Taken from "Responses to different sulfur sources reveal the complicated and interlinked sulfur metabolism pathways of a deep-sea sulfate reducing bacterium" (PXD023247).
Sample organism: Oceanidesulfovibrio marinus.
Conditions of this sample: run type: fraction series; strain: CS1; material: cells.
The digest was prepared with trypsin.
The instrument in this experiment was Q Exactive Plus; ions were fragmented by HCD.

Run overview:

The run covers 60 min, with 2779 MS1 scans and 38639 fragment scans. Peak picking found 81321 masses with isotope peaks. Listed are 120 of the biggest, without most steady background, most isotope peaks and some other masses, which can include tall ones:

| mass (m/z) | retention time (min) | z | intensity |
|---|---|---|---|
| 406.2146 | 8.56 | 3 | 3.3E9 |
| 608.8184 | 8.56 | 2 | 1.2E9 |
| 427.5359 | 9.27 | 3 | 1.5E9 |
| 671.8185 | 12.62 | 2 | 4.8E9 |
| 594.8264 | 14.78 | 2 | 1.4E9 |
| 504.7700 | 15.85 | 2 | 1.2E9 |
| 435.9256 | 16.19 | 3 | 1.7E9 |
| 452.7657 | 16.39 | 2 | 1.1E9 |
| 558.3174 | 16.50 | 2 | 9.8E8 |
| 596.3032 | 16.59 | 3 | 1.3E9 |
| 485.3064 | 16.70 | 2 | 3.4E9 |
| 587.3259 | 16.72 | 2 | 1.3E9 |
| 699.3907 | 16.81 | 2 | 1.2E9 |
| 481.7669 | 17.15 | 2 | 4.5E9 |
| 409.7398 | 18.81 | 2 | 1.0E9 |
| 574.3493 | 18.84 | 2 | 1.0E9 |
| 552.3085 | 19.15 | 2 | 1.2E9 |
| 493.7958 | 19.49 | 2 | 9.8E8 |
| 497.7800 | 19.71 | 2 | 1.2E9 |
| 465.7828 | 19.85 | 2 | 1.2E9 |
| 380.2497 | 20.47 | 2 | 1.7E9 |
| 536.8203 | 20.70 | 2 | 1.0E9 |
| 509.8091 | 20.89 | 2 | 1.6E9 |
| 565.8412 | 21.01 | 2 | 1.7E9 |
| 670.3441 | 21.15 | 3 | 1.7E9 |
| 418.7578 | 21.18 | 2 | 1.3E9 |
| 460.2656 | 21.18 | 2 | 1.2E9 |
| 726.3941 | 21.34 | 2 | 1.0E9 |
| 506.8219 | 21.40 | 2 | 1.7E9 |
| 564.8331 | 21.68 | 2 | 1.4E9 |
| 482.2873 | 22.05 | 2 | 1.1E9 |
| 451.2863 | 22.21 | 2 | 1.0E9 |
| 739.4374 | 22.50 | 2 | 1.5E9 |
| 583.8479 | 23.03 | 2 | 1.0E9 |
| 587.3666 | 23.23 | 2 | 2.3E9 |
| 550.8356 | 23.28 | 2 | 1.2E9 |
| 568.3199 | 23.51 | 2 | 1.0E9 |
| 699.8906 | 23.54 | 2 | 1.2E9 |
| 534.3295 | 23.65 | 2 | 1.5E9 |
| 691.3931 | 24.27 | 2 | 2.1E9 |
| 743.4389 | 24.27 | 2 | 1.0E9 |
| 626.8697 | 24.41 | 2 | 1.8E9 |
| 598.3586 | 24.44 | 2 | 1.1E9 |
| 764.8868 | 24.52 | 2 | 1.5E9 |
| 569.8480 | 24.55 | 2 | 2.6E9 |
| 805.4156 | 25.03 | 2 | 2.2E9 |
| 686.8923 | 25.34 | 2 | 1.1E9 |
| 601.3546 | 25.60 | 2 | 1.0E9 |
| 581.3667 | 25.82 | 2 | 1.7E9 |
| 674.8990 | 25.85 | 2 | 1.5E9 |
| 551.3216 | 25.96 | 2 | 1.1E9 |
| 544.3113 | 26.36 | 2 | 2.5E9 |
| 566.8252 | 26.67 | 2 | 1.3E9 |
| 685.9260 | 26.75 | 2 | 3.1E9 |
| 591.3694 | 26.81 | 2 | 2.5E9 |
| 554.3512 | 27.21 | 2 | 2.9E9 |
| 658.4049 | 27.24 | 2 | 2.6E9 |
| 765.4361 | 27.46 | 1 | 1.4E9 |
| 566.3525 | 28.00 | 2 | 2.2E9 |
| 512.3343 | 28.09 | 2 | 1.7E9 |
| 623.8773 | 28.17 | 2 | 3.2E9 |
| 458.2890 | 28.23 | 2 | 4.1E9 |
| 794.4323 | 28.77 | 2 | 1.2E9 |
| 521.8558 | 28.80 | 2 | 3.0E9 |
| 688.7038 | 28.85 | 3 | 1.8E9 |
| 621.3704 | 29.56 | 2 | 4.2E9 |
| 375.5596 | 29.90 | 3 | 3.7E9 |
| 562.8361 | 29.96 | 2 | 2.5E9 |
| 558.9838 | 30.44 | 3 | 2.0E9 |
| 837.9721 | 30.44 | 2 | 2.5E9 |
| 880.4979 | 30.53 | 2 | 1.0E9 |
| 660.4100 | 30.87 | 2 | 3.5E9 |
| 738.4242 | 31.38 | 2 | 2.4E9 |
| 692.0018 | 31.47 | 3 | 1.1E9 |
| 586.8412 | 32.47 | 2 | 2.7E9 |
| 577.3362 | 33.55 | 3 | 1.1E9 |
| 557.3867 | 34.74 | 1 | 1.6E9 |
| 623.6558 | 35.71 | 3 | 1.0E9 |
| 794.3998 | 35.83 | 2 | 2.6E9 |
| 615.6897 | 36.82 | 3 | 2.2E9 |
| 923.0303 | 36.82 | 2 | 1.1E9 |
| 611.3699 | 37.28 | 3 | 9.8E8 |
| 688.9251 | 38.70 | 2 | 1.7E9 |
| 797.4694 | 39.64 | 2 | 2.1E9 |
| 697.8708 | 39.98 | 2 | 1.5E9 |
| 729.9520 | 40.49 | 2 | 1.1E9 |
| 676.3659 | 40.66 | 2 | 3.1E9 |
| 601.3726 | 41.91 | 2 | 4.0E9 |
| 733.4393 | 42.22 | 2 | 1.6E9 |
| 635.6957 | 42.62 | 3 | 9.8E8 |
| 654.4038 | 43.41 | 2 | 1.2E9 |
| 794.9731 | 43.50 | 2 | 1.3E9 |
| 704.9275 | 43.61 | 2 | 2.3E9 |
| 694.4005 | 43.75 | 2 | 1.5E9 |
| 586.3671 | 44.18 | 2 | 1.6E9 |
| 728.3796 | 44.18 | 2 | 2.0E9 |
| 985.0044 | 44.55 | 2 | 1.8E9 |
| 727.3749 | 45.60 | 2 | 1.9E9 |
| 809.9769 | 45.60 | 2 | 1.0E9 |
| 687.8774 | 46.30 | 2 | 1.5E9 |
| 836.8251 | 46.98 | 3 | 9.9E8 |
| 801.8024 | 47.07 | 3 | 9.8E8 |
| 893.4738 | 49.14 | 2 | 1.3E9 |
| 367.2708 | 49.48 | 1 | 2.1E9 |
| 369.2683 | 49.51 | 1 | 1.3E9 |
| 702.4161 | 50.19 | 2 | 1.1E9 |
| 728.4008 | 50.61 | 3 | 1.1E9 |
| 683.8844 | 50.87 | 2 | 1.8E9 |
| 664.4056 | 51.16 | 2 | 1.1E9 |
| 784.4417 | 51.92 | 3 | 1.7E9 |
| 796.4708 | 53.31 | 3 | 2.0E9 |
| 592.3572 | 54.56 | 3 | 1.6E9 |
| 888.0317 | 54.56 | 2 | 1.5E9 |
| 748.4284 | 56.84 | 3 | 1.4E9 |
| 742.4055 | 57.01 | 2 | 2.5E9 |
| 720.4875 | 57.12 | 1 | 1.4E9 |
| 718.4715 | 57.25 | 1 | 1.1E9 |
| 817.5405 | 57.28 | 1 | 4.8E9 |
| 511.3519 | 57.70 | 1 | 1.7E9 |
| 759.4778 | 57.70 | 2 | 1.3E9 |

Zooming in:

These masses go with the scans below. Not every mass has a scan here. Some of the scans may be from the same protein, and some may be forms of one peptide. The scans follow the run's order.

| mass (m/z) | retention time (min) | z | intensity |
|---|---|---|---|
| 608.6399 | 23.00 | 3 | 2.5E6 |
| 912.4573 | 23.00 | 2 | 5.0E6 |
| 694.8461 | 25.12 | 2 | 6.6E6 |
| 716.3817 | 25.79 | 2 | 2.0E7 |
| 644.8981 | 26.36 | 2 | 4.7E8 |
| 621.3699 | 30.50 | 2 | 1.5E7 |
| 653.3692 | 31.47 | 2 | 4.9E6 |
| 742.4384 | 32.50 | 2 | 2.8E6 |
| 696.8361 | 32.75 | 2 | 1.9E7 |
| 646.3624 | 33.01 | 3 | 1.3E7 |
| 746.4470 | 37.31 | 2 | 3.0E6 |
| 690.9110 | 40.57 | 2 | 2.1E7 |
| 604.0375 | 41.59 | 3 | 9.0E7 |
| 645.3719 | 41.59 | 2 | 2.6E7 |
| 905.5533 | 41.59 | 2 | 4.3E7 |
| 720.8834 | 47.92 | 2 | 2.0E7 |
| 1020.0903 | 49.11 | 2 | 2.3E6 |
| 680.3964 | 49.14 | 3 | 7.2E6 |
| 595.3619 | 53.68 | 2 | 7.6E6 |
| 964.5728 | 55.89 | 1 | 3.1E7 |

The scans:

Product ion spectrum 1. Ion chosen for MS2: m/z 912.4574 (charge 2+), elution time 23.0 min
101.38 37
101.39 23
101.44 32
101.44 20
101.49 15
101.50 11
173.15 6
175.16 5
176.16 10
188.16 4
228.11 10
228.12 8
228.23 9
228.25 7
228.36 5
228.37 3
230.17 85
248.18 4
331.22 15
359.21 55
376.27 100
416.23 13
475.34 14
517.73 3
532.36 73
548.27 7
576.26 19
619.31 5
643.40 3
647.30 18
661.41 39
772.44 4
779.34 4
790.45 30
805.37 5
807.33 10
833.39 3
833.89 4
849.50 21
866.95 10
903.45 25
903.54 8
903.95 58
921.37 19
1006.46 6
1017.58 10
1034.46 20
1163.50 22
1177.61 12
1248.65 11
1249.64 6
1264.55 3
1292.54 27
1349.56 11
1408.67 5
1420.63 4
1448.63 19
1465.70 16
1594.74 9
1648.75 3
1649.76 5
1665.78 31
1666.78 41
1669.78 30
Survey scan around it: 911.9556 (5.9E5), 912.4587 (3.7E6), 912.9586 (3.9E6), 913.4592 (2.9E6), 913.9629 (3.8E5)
Annotated peaks: y_1 +K(tmt) = 376.27, y_2 +V = 475.34, y_3 +G = 532.36, y_4 +E = 661.41, y_5 +E = 790.45, y_6 +I = 903.54, y_7 +N = 1017.58, y_8 +C(cam) = 1177.61, y_9 +A = 1248.65, y_10 +C(cam) = 1408.67, y_11 +G = 1465.70, b_1 +(tmt)-E = 359.21, b_2 +G = 416.23, b_3 +C(cam) = 576.26, b_4 +A = 647.30, b_5 +C(cam) = 807.33, b_6 +N = 921.37, b_7 +I = 1034.46, b_8 +E = 1163.50, b_9 +E = 1292.54, b_10 +G = 1349.56, b_11 +V = 1448.63, y_4-H2O = 643.40, y_5-H2O = 772.44, a_1 = 331.22, a_3 = 548.27, a_4 = 619.31, a_5 = 779.34, a_7 = 1006.46, a_9 = 1264.55, a_11 = 1420.63, parent-H2O++ = 903.45, parent-NH3++ = 903.95, whole tag = 230.17
Best hit: (tmt)-EGC(cam)AC(cam)NIEEGVK(tmt)
Match probability: 99%

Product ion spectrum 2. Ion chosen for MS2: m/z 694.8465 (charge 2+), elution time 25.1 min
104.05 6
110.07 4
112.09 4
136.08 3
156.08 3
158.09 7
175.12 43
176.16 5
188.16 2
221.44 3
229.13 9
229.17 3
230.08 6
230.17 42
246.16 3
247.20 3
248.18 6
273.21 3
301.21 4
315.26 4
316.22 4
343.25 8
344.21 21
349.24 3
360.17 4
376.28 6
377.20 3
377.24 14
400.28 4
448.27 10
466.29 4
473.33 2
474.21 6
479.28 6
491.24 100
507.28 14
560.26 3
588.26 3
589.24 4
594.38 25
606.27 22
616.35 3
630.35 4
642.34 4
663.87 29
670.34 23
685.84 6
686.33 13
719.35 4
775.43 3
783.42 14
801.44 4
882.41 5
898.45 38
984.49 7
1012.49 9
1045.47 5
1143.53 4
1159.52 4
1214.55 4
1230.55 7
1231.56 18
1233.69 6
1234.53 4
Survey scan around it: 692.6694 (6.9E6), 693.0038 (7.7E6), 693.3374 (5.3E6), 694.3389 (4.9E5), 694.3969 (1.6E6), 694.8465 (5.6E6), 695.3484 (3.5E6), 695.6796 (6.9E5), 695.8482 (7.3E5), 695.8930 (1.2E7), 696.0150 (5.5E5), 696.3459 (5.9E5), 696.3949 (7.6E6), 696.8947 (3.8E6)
Annotated peaks: y_1 +R = 175.12, y_2 +A = 246.16, y_3 +M = 377.20, y_4 +N = 491.24, y_5 +N(deam) = 606.27, y_6 +I = 719.35, y_7 +Y = 882.41, y_8 +Y = 1045.47, b_1 +(tmt)-N = 344.21, b_2 +Y = 507.28, b_3 +Y = 670.34, b_4 +I = 783.42, b_5 +N(deam) = 898.45, b_6 +N = 1012.49, b_7 +M = 1143.53, y_1-NH3 = 158.09, y_2-NH3 = 229.13, y_3-NH3 = 360.17, y_4-NH3 = 474.21, y_5-NH3 = 589.24, a_1 = 316.22, a_2 = 479.28, a_3 = 642.34, a_6 = 984.49, parent-H2O++ = 685.84, parent-NH3++ = 686.33, N(deam)N internal = 230.08, immonium M = 104.05, immonium R-NH3 = 112.09, immonium Y = 136.08, whole tag = 230.17
Best hit: (tmt)-NYYIN(deam)NMAR
Match probability: 99%

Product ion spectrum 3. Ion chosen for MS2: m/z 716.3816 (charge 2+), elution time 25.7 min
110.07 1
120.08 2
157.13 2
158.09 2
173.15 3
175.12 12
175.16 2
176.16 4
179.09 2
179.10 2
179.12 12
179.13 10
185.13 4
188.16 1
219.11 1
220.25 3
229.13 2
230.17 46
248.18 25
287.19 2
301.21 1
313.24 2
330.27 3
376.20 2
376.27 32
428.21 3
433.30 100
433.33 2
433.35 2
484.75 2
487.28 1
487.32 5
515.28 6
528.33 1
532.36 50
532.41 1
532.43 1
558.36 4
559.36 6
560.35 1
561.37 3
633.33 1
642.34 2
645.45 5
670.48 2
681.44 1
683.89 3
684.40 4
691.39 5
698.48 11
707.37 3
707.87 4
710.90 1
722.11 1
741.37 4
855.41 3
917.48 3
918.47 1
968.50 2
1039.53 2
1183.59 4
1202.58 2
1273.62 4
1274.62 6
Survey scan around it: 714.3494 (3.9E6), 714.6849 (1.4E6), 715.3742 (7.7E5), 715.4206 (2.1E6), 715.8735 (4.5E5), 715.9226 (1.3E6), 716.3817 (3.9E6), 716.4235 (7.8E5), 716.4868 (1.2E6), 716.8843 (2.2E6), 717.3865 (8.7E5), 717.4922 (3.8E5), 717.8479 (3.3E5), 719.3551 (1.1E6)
Annotated peaks: y_1 +R = 175.12, y_7 = 691.39, y_9 +PE = 917.48, b_1 +(tmt)-G = 287.19, b_4 +GGN = 515.28, b_6 +PE = 741.37, b_8 +GG = 855.41, b_9 +L = 968.50, b_10 +A = 1039.53, y_1-NH3 = 158.09, y_2-NH3 = 229.13, y_3-NH3 = 376.20, a_4 = 487.28, parent-H2O++ = 707.37, parent-NH3++ = 707.87, immonium F = 120.08, whole tag = 230.17
Best hit: (tmt)-GGGNPEGGLAFAR
Match probability: 90%

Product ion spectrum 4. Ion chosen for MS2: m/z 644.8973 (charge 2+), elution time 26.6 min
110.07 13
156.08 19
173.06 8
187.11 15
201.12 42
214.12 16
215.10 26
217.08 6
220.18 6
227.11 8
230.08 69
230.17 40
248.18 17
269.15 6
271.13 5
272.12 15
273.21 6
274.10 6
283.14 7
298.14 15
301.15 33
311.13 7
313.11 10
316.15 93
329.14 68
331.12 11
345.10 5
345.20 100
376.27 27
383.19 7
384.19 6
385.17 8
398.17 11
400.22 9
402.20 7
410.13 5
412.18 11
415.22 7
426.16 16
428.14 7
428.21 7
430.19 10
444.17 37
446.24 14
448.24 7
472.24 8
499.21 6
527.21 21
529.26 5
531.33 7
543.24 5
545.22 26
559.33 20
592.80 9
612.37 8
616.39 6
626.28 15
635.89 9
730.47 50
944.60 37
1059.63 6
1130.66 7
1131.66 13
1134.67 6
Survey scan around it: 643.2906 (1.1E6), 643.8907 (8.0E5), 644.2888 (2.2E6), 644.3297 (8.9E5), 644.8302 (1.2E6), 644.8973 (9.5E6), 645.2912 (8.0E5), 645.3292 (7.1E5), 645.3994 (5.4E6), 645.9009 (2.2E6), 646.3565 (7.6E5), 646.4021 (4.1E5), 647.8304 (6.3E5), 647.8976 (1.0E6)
Annotated peaks: no assignments
Best hit: no reliable match

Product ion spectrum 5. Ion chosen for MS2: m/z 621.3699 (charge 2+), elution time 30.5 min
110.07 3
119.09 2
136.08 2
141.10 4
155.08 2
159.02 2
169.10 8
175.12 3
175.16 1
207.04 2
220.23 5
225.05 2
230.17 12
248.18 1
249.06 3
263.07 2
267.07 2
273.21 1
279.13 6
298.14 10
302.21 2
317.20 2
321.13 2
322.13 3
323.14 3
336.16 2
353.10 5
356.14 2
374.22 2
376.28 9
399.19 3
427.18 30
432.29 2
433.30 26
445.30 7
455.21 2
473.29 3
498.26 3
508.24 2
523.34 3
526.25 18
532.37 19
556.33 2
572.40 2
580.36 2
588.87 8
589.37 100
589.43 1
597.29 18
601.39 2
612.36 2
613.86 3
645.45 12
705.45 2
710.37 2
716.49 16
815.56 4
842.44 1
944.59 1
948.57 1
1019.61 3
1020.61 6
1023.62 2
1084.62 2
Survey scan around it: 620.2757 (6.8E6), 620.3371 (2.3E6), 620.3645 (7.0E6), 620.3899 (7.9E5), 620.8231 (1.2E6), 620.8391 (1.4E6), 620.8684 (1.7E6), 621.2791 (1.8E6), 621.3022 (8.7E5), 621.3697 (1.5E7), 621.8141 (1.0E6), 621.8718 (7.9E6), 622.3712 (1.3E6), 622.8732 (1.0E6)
Annotated peaks: y_1 +K(tmt) = 376.28, y_2 +F = 523.34, b_1 +(tmt)-S = 317.20, b_2 +G = 374.22, b_3 +V = 473.29, y_4-CH4SO = 705.45, b_4-CH4SO = 556.33, a_3 = 445.30, parent-CH4SO++ = 589.37, parent-H2O++ = 612.36, whole tag = 230.17
Best hit: (tmt)-SGVM(ox)VFK(tmt)
Match probability: 60%

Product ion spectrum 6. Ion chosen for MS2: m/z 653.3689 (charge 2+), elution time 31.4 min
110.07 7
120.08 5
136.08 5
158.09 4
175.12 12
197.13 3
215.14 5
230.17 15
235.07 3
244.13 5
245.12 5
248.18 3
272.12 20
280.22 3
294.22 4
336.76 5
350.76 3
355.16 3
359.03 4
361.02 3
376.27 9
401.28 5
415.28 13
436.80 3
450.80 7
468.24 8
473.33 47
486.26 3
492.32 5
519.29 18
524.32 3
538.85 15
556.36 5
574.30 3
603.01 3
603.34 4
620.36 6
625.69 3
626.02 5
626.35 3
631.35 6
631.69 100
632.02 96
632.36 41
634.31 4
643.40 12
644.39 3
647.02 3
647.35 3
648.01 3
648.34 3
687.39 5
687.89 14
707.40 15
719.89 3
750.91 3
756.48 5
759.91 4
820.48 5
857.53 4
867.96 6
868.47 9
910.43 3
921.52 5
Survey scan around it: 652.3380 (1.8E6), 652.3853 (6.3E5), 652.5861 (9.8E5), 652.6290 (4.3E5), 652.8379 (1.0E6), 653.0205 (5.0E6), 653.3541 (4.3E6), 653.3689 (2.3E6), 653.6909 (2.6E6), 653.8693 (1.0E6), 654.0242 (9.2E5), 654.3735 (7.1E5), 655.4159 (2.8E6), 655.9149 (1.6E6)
Annotated peaks: y_1 +K(tmt) = 376.27, y_2 +P = 473.33, y_3 +M(ox) = 620.36, y_4 +S = 707.40, y_5 +L = 820.48, y_6 +T = 921.52, b_3 +DGV = 272.12, b_5 +LT = 486.26, y_3-CH4SO = 556.36, y_4-CH4SO = 643.40, y_5-CH4SO = 756.48, y_6-CH4SO = 857.53, b_5-H2O = 468.24, a_3 = 244.13, whole tag = 230.17
Best hit: DGVLTLSM(ox)PK(tmt)
Match probability: 99%

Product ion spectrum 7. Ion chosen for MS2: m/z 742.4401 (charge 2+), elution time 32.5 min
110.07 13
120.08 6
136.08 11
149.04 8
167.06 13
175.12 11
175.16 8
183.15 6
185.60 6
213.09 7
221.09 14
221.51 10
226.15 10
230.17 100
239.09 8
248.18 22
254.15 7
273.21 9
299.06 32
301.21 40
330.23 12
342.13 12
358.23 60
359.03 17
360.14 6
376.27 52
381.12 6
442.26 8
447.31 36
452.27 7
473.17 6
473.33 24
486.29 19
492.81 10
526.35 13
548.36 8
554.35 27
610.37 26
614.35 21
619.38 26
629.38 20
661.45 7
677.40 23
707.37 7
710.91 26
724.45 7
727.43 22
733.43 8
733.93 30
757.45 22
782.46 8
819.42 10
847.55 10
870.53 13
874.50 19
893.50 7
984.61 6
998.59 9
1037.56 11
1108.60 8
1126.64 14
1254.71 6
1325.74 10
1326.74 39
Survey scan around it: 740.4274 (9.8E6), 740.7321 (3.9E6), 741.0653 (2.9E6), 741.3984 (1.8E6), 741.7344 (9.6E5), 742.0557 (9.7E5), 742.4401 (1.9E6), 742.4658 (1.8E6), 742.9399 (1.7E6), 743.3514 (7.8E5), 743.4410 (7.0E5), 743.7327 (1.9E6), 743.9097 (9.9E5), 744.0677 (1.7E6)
Annotated peaks: y_1 +K(tmt) = 376.27, y_2 +A = 447.31, y_3 +Y = 610.37, y_4 +F = 757.45, y_5 +L = 870.53, y_6 +Q = 998.59, y_7 +Q = 1126.64, b_1 +(tmt)-Q = 358.23, b_2 +Q = 486.29, b_3 +Q = 614.35, b_4 +L = 727.43, b_5 +F = 874.50, b_6 +Y = 1037.56, b_7 +A = 1108.60, a_1 = 330.23, parent-H2O++ = 733.43, parent-NH3++ = 733.93, immonium F = 120.08, immonium Y = 136.08, whole tag = 230.17
Best hit: (tmt)-QQQLFYAK(tmt)
Match probability: 99%

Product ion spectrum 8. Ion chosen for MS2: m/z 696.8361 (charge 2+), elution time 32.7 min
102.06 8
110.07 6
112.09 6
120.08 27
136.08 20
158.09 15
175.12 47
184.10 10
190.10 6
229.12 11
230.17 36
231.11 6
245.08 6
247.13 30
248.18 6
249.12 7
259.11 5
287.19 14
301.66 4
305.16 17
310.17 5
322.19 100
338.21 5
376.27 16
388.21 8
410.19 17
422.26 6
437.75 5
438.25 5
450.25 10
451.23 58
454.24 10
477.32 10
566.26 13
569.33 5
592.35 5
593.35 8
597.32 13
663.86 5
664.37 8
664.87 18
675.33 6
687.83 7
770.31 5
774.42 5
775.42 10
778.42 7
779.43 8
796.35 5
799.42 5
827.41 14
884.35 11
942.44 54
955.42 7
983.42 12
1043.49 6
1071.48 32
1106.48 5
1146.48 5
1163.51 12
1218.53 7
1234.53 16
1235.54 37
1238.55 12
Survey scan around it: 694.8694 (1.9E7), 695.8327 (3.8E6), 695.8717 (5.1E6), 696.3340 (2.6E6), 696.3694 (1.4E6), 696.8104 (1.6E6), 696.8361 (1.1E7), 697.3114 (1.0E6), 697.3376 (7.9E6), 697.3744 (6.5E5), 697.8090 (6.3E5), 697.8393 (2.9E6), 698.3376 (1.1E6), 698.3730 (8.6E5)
Annotated peaks: y_1 +R = 175.12, y_2 +F = 322.19, y_3 +E = 451.23, y_4 +D = 566.26, y_6 +TE = 796.35, y_8 +YF = 1106.48, b_1 +(tmt)-G = 287.19, b_2 +Y = 450.25, b_3 +F = 597.32, b_5 +TE = 827.41, b_6 +D = 942.44, b_7 +E = 1071.48, y_1-NH3 = 158.09, y_2-NH3 = 305.16, a_2 = 422.26, a_3 = 569.33, a_5 = 799.42, a_7 = 1043.49, parent-H2O++ = 687.83, FT-H2O internal = 231.11, ED internal = 245.08, FT internal = 249.12, immonium E = 102.06, immonium R-NH3 = 112.09, immonium F = 120.08, immonium Y = 136.08, whole tag = 230.17
Best hit: (tmt)-GYFTEDEFR
Match probability: 99%

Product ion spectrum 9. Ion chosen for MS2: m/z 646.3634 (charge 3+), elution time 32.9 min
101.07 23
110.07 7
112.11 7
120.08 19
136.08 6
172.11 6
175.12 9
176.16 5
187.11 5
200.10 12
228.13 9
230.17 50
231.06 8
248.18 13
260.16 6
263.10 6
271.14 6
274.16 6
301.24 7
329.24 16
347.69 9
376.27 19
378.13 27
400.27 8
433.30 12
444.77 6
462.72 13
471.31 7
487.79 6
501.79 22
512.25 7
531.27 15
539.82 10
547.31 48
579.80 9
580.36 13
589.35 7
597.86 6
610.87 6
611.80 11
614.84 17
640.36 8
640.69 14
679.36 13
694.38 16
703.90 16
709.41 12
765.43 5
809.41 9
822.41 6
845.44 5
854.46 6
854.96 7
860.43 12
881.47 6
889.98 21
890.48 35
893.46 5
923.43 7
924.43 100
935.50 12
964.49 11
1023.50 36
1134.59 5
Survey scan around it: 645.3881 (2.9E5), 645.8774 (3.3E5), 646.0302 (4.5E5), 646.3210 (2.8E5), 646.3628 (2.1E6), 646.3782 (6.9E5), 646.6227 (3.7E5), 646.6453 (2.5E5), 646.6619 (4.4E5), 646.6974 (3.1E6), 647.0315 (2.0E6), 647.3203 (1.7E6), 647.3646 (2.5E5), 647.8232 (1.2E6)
Annotated peaks: y_1 +K(tmt) = 376.27, y_2 +G = 433.30, y_3 +F = 580.36, y_4 +E = 709.41, y_6 +PE = 935.50, y_8++ +K(tmt)N = 703.90, b_2 +(tmt)-WD = 531.27, b_3++ +K(tmt) = 444.77, b_4++ +N = 501.79, b_6++ +PE = 614.84, b_7++ +E = 679.36, parent-H2O+++ = 640.36, parent-NH3+++ = 640.69, immonium F = 120.08, whole tag = 230.17
Best hit: (tmt)-WDK(tmt)NPEEFGK(tmt)
Match probability: 99%

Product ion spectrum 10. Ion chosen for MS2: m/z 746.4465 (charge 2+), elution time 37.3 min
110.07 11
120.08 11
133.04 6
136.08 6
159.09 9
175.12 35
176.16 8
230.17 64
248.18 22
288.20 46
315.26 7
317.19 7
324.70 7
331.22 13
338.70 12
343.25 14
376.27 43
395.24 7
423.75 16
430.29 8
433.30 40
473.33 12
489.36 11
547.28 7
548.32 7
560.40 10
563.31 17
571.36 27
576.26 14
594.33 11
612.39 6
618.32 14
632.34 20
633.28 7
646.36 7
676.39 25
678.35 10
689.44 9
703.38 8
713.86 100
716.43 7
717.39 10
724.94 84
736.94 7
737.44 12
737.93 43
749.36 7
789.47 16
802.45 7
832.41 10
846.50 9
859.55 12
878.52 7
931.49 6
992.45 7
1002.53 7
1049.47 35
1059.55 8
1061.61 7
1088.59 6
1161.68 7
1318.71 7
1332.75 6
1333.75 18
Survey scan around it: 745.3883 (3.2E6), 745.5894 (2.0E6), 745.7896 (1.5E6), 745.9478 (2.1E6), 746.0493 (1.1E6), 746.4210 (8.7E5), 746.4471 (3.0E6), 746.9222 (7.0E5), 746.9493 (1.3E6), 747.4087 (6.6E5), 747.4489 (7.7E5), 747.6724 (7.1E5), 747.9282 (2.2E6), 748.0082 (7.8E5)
Annotated peaks: y_1 +K(tmt) = 376.27, y_2 +L = 489.36, y_3 +A = 560.40, y_4 +E = 689.44, y_6 +AV = 859.55, y_8 +SD = 1061.61, b_1 +(tmt)-T = 331.22, b_2 +V = 430.29, b_4 +SD = 632.34, b_5 +A = 703.38, b_6 +V = 802.45, b_7 +E = 931.49, b_8 +A = 1002.53, parent-H2O++ = 736.94, whole tag = 230.17, parent-H2O++ 13C = 737.44
Best hit: (tmt)-TVSDAVEALK(tmt) via the M+1 peak
Match probability: 99%

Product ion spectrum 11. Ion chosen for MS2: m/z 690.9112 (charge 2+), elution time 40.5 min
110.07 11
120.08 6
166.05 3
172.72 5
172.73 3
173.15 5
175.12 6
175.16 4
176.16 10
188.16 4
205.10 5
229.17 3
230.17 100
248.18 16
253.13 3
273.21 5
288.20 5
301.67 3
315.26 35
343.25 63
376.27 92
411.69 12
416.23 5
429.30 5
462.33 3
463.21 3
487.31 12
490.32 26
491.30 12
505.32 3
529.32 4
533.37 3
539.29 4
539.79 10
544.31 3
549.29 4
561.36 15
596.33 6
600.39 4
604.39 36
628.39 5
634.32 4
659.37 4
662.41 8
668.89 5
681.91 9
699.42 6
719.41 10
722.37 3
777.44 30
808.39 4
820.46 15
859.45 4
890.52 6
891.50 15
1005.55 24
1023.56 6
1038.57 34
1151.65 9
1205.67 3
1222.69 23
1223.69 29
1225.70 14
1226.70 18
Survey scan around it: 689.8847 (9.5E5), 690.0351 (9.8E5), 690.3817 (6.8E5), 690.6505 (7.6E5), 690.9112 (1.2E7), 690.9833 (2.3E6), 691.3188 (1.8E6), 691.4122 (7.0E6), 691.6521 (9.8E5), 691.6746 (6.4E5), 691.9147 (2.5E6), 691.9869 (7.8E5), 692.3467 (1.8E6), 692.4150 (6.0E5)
Annotated peaks: y_1 +K(tmt) = 376.27, y_2 +D = 491.30, y_3 +I = 604.39, y_4 +D = 719.41, y_5 +T = 820.46, y_6 +A = 891.50, y_7 +F = 1038.57, b_1 +(tmt)-I = 343.25, b_2 +F = 490.32, b_3 +A = 561.36, b_4 +T = 662.41, b_5 +D = 777.44, b_6 +I = 890.52, b_7 +D = 1005.55, a_1 = 315.26, a_2 = 462.33, a_3 = 533.37, parent-H2O++ = 681.91, immonium F = 120.08, whole tag = 230.17
Best hit: (tmt)-IFATDIDK(tmt)
Match probability: 99%

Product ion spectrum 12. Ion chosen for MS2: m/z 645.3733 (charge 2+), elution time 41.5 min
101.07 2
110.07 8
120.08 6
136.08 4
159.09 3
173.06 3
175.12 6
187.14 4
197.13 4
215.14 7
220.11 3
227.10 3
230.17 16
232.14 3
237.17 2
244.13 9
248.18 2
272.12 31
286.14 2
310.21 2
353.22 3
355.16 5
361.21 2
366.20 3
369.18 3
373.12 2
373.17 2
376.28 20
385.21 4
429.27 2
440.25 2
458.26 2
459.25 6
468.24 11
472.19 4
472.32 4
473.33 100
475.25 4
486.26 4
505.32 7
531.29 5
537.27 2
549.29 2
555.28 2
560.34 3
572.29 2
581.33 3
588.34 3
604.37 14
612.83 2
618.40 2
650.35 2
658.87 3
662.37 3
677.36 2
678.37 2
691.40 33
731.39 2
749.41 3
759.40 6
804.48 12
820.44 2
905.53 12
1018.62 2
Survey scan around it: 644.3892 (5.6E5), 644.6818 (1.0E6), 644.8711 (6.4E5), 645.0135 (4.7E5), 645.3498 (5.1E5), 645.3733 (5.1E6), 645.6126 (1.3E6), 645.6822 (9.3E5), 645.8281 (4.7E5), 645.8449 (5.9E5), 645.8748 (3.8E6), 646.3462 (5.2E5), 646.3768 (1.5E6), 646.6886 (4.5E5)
Compared with scan 6, this peptide measures about 15.99 Da lighter. Shared peaks include scan 6's b_3, b_5, y_1 and y_2. Shifted by that mass: that scan's y_3 to 604.37, y_4 to 691.40, y_5 to 804.48, y_6 to 905.53.
Annotated peaks: y_1 +K(tmt) = 376.28, y_2 +P = 473.33, y_3 +M = 604.37, y_4 +S = 691.40, y_5 +L = 804.48, y_6 +T = 905.53, y_7 +L = 1018.62, b_2 +DG = 173.06, b_3 +V = 272.12, b_4 +L = 385.21, b_5 +T = 486.26, b_5-H2O = 468.24, b_6-H2O = 581.33, a_3 = 244.13, a_5 = 458.26, LT-CO internal = 187.14, LT-H2O internal = 197.13, LT internal = 215.14, whole tag = 230.17
Best hit: DGVLTLSMPK(tmt)
Match probability: 99%

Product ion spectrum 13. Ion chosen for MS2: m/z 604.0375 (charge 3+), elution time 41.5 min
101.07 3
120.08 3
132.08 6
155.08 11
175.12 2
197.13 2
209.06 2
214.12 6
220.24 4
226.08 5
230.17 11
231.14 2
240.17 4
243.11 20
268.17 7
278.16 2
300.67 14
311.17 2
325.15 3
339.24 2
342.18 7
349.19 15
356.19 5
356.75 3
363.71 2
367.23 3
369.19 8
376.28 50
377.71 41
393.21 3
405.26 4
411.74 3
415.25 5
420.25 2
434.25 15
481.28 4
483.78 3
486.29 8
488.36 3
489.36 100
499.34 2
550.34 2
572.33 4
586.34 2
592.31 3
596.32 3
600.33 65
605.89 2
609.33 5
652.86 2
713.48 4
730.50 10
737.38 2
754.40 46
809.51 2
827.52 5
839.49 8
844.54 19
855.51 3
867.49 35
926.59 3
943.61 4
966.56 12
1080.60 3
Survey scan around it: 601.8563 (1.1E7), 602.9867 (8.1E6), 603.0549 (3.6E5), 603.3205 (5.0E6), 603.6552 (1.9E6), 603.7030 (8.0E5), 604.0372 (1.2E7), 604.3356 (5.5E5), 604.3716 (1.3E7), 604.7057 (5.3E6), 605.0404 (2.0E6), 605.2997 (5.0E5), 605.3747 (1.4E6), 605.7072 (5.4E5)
Annotated peaks: y_1 +K(tmt) = 376.28, y_2 +L = 489.36, y_4 +QI = 730.50, y_5 +N = 844.54, y_6 +V = 943.61, y_9++ +PGL = 605.89, b_2 +(tmt)-GQ = 415.25, b_3 +A = 486.29, b_4 +N = 600.33, b_6 +PG = 754.40, b_7 +L = 867.49, b_8 +V = 966.56, b_9 +N = 1080.60, y_4-NH3 = 713.48, y_5-NH3 = 827.52, y_6-NH3 = 926.59, b_6-NH3 = 737.38, a_4 = 572.33, a_7 = 839.49, PG internal = 155.08, VN internal = 214.12, NQ internal = 243.11, PGL internal = 268.17, VNQ internal = 342.18, NQI internal = 356.19, PGLV internal = 367.23, PGLVN internal = 481.28, PGLVNQ internal = 609.33, immonium Q = 101.07, whole tag = 230.17
Best hit: (tmt)-GQANPGLVNQILK(tmt)
Match probability: 99%

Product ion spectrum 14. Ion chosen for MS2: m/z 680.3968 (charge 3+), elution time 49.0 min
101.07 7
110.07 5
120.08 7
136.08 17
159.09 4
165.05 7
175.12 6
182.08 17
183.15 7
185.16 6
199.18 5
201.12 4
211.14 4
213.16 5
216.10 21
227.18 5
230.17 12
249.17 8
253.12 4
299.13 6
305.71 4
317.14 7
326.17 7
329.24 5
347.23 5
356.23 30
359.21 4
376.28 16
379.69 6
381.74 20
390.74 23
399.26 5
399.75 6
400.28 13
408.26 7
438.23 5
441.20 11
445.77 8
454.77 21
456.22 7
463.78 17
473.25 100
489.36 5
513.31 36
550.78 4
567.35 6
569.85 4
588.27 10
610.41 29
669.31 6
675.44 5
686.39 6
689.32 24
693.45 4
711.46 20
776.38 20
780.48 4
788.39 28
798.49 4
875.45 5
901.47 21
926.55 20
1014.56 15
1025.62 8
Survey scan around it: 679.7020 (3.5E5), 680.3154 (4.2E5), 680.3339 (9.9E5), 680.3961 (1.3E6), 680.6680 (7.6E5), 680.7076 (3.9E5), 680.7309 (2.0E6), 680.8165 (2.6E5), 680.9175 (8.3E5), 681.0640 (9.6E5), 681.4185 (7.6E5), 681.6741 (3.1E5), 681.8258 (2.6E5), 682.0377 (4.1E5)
Annotated peaks: y_1 +R = 175.12, y_4 +PNS = 473.25, y_5 +D = 588.27, y_6 +T = 689.32, y_7 +V = 788.39, y_8 +L = 901.47, y_9 +L = 1014.56, b_1 +(tmt)-V = 329.24, b_2 +A = 400.28, b_4 +PL = 610.41, b_5 +T = 711.46, b_6 +S = 798.49, b_7 +Q = 926.55, b_8 +V = 1025.62, y_4-NH3 = 456.22, b_5-H2O = 693.45, b_6-H2O = 780.48, PL-CO internal = 183.15, VL-CO internal = 185.16, LL-CO internal = 199.18, VT internal = 201.12, PL internal = 211.14, VL internal = 213.16, SQ internal = 216.10, LL internal = 227.18, PNS internal = 299.13, TSQ internal = 317.14, immonium Q = 101.07, whole tag = 230.17
Best hit: (tmt)-VAPLTSQVLLVTDPNSR
Match probability: 99%

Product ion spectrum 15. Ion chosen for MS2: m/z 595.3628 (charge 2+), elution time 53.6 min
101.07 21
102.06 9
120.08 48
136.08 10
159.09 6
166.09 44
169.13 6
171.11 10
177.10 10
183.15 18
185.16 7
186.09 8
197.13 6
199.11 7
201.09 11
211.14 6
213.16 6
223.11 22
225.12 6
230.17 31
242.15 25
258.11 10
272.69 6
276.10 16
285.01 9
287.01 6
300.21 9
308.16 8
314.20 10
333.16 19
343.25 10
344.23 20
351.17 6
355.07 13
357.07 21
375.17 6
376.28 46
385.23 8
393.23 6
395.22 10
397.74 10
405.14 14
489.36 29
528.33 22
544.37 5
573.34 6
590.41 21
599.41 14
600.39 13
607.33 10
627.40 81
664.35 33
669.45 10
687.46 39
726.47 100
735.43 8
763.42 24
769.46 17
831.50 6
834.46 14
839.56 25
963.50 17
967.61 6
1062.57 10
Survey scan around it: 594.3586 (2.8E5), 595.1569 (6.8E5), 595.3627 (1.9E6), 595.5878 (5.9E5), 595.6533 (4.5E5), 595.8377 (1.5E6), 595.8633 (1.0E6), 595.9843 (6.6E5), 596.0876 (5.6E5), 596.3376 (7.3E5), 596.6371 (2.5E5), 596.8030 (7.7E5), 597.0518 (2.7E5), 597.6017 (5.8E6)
Annotated peaks: y_1 +F = 166.09, y_2 +G = 223.11, y_3 +Q = 351.17, b_1 +(tmt)-L = 343.25, b_3 +QG = 528.33, b_4 +V = 627.40, b_5 +V = 726.47, b_6 +L = 839.56, b_7 +Q = 967.61, y_3-H2O = 333.16, a_4 = 599.41, immonium Q = 101.07, immonium F = 120.08, whole tag = 230.17
Best hit: (tmt)-LQGVVLQGF
Match probability: 99%

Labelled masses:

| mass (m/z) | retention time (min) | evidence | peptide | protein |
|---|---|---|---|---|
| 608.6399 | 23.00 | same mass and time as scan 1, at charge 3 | (tmt)-EGC(cam)AC(cam)NIEEGVK(tmt) | C4-dicarboxylate ABC transporter permease (A0A6P1ZQS1) |
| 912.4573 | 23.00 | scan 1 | (tmt)-EGC(cam)AC(cam)NIEEGVK(tmt) | C4-dicarboxylate ABC transporter permease (A0A6P1ZQS1) |
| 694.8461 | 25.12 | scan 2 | (tmt)-NYYIN(deam)NMAR | Uncharacterized protein (A0A6P1ZJH5) |
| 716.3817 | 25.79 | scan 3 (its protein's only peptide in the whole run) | (tmt)-GGGNPEGGLAFAR | ABC transporter substrate-binding protein (A0ABX6NI63) (rests on one peptide) |
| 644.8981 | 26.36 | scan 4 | no label | - |
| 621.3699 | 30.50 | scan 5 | (tmt)-SGVM(ox)VFK(tmt) (uncertain) | Uncharacterized protein (A0A6P1ZJH5), if the peptide is right |
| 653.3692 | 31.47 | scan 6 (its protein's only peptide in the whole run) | DGVLTLSM(ox)PK(tmt) | Hsp20/alpha crystallin family protein (A0A6P1ZPM8) (rests on one peptide) |
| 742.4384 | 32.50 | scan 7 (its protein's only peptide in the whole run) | (tmt)-QQQLFYAK(tmt) | Class I SAM-dependent methyltransferase (A0ABX6NMW6) (rests on one peptide) |
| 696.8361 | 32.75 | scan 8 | (tmt)-GYFTEDEFR | D,D-heptose 1,7-bisphosphate phosphatase (A0A6P1ZKB3) |
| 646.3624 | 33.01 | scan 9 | (tmt)-WDK(tmt)NPEEFGK(tmt) | C4-dicarboxylate ABC transporter permease (A0A6P1ZQS1) |
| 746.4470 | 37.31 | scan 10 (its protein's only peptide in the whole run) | (tmt)-TVSDAVEALK(tmt) via the M+1 peak | Xanthine dehydrogenase family protein subunit M (A0A6P1ZIL5) (rests on one peptide) |
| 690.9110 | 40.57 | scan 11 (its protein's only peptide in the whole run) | (tmt)-IFATDIDK(tmt) | PAS domain S-box protein (A0ABX6ND12) (rests on one peptide) |
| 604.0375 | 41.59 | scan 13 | (tmt)-GQANPGLVNQILK(tmt) | gatB |
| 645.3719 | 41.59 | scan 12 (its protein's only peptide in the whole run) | DGVLTLSMPK(tmt) | Hsp20/alpha crystallin family protein (A0A6P1ZPM8) (rests on one peptide) |
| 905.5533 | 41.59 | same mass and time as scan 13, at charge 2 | (tmt)-GQANPGLVNQILK(tmt) | gatB |
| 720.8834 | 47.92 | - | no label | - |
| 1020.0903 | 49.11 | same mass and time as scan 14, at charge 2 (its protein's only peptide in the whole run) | (tmt)-VAPLTSQVLLVTDPNSR | mreC (rests on one peptide) |
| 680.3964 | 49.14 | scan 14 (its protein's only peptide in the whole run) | (tmt)-VAPLTSQVLLVTDPNSR | mreC (rests on one peptide) |
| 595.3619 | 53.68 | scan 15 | (tmt)-LQGVVLQGF | D,D-heptose 1,7-bisphosphate phosphatase (A0A6P1ZKB3) |
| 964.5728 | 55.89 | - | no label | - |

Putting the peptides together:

- Scans 1 and 9: 2 peptides of C4-dicarboxylate ABC transporter permease (DQK91_02535, A0A6P1ZQS1). These scans cover residues 287-296 and 503-514 of its 516 residues.
- Scans 8 and 15: 2 peptides of D,D-heptose 1,7-bisphosphate phosphatase (DQK91_05100, A0A6P1ZKB3). These scans cover residues 250-258 and 337-345 of its 445 residues.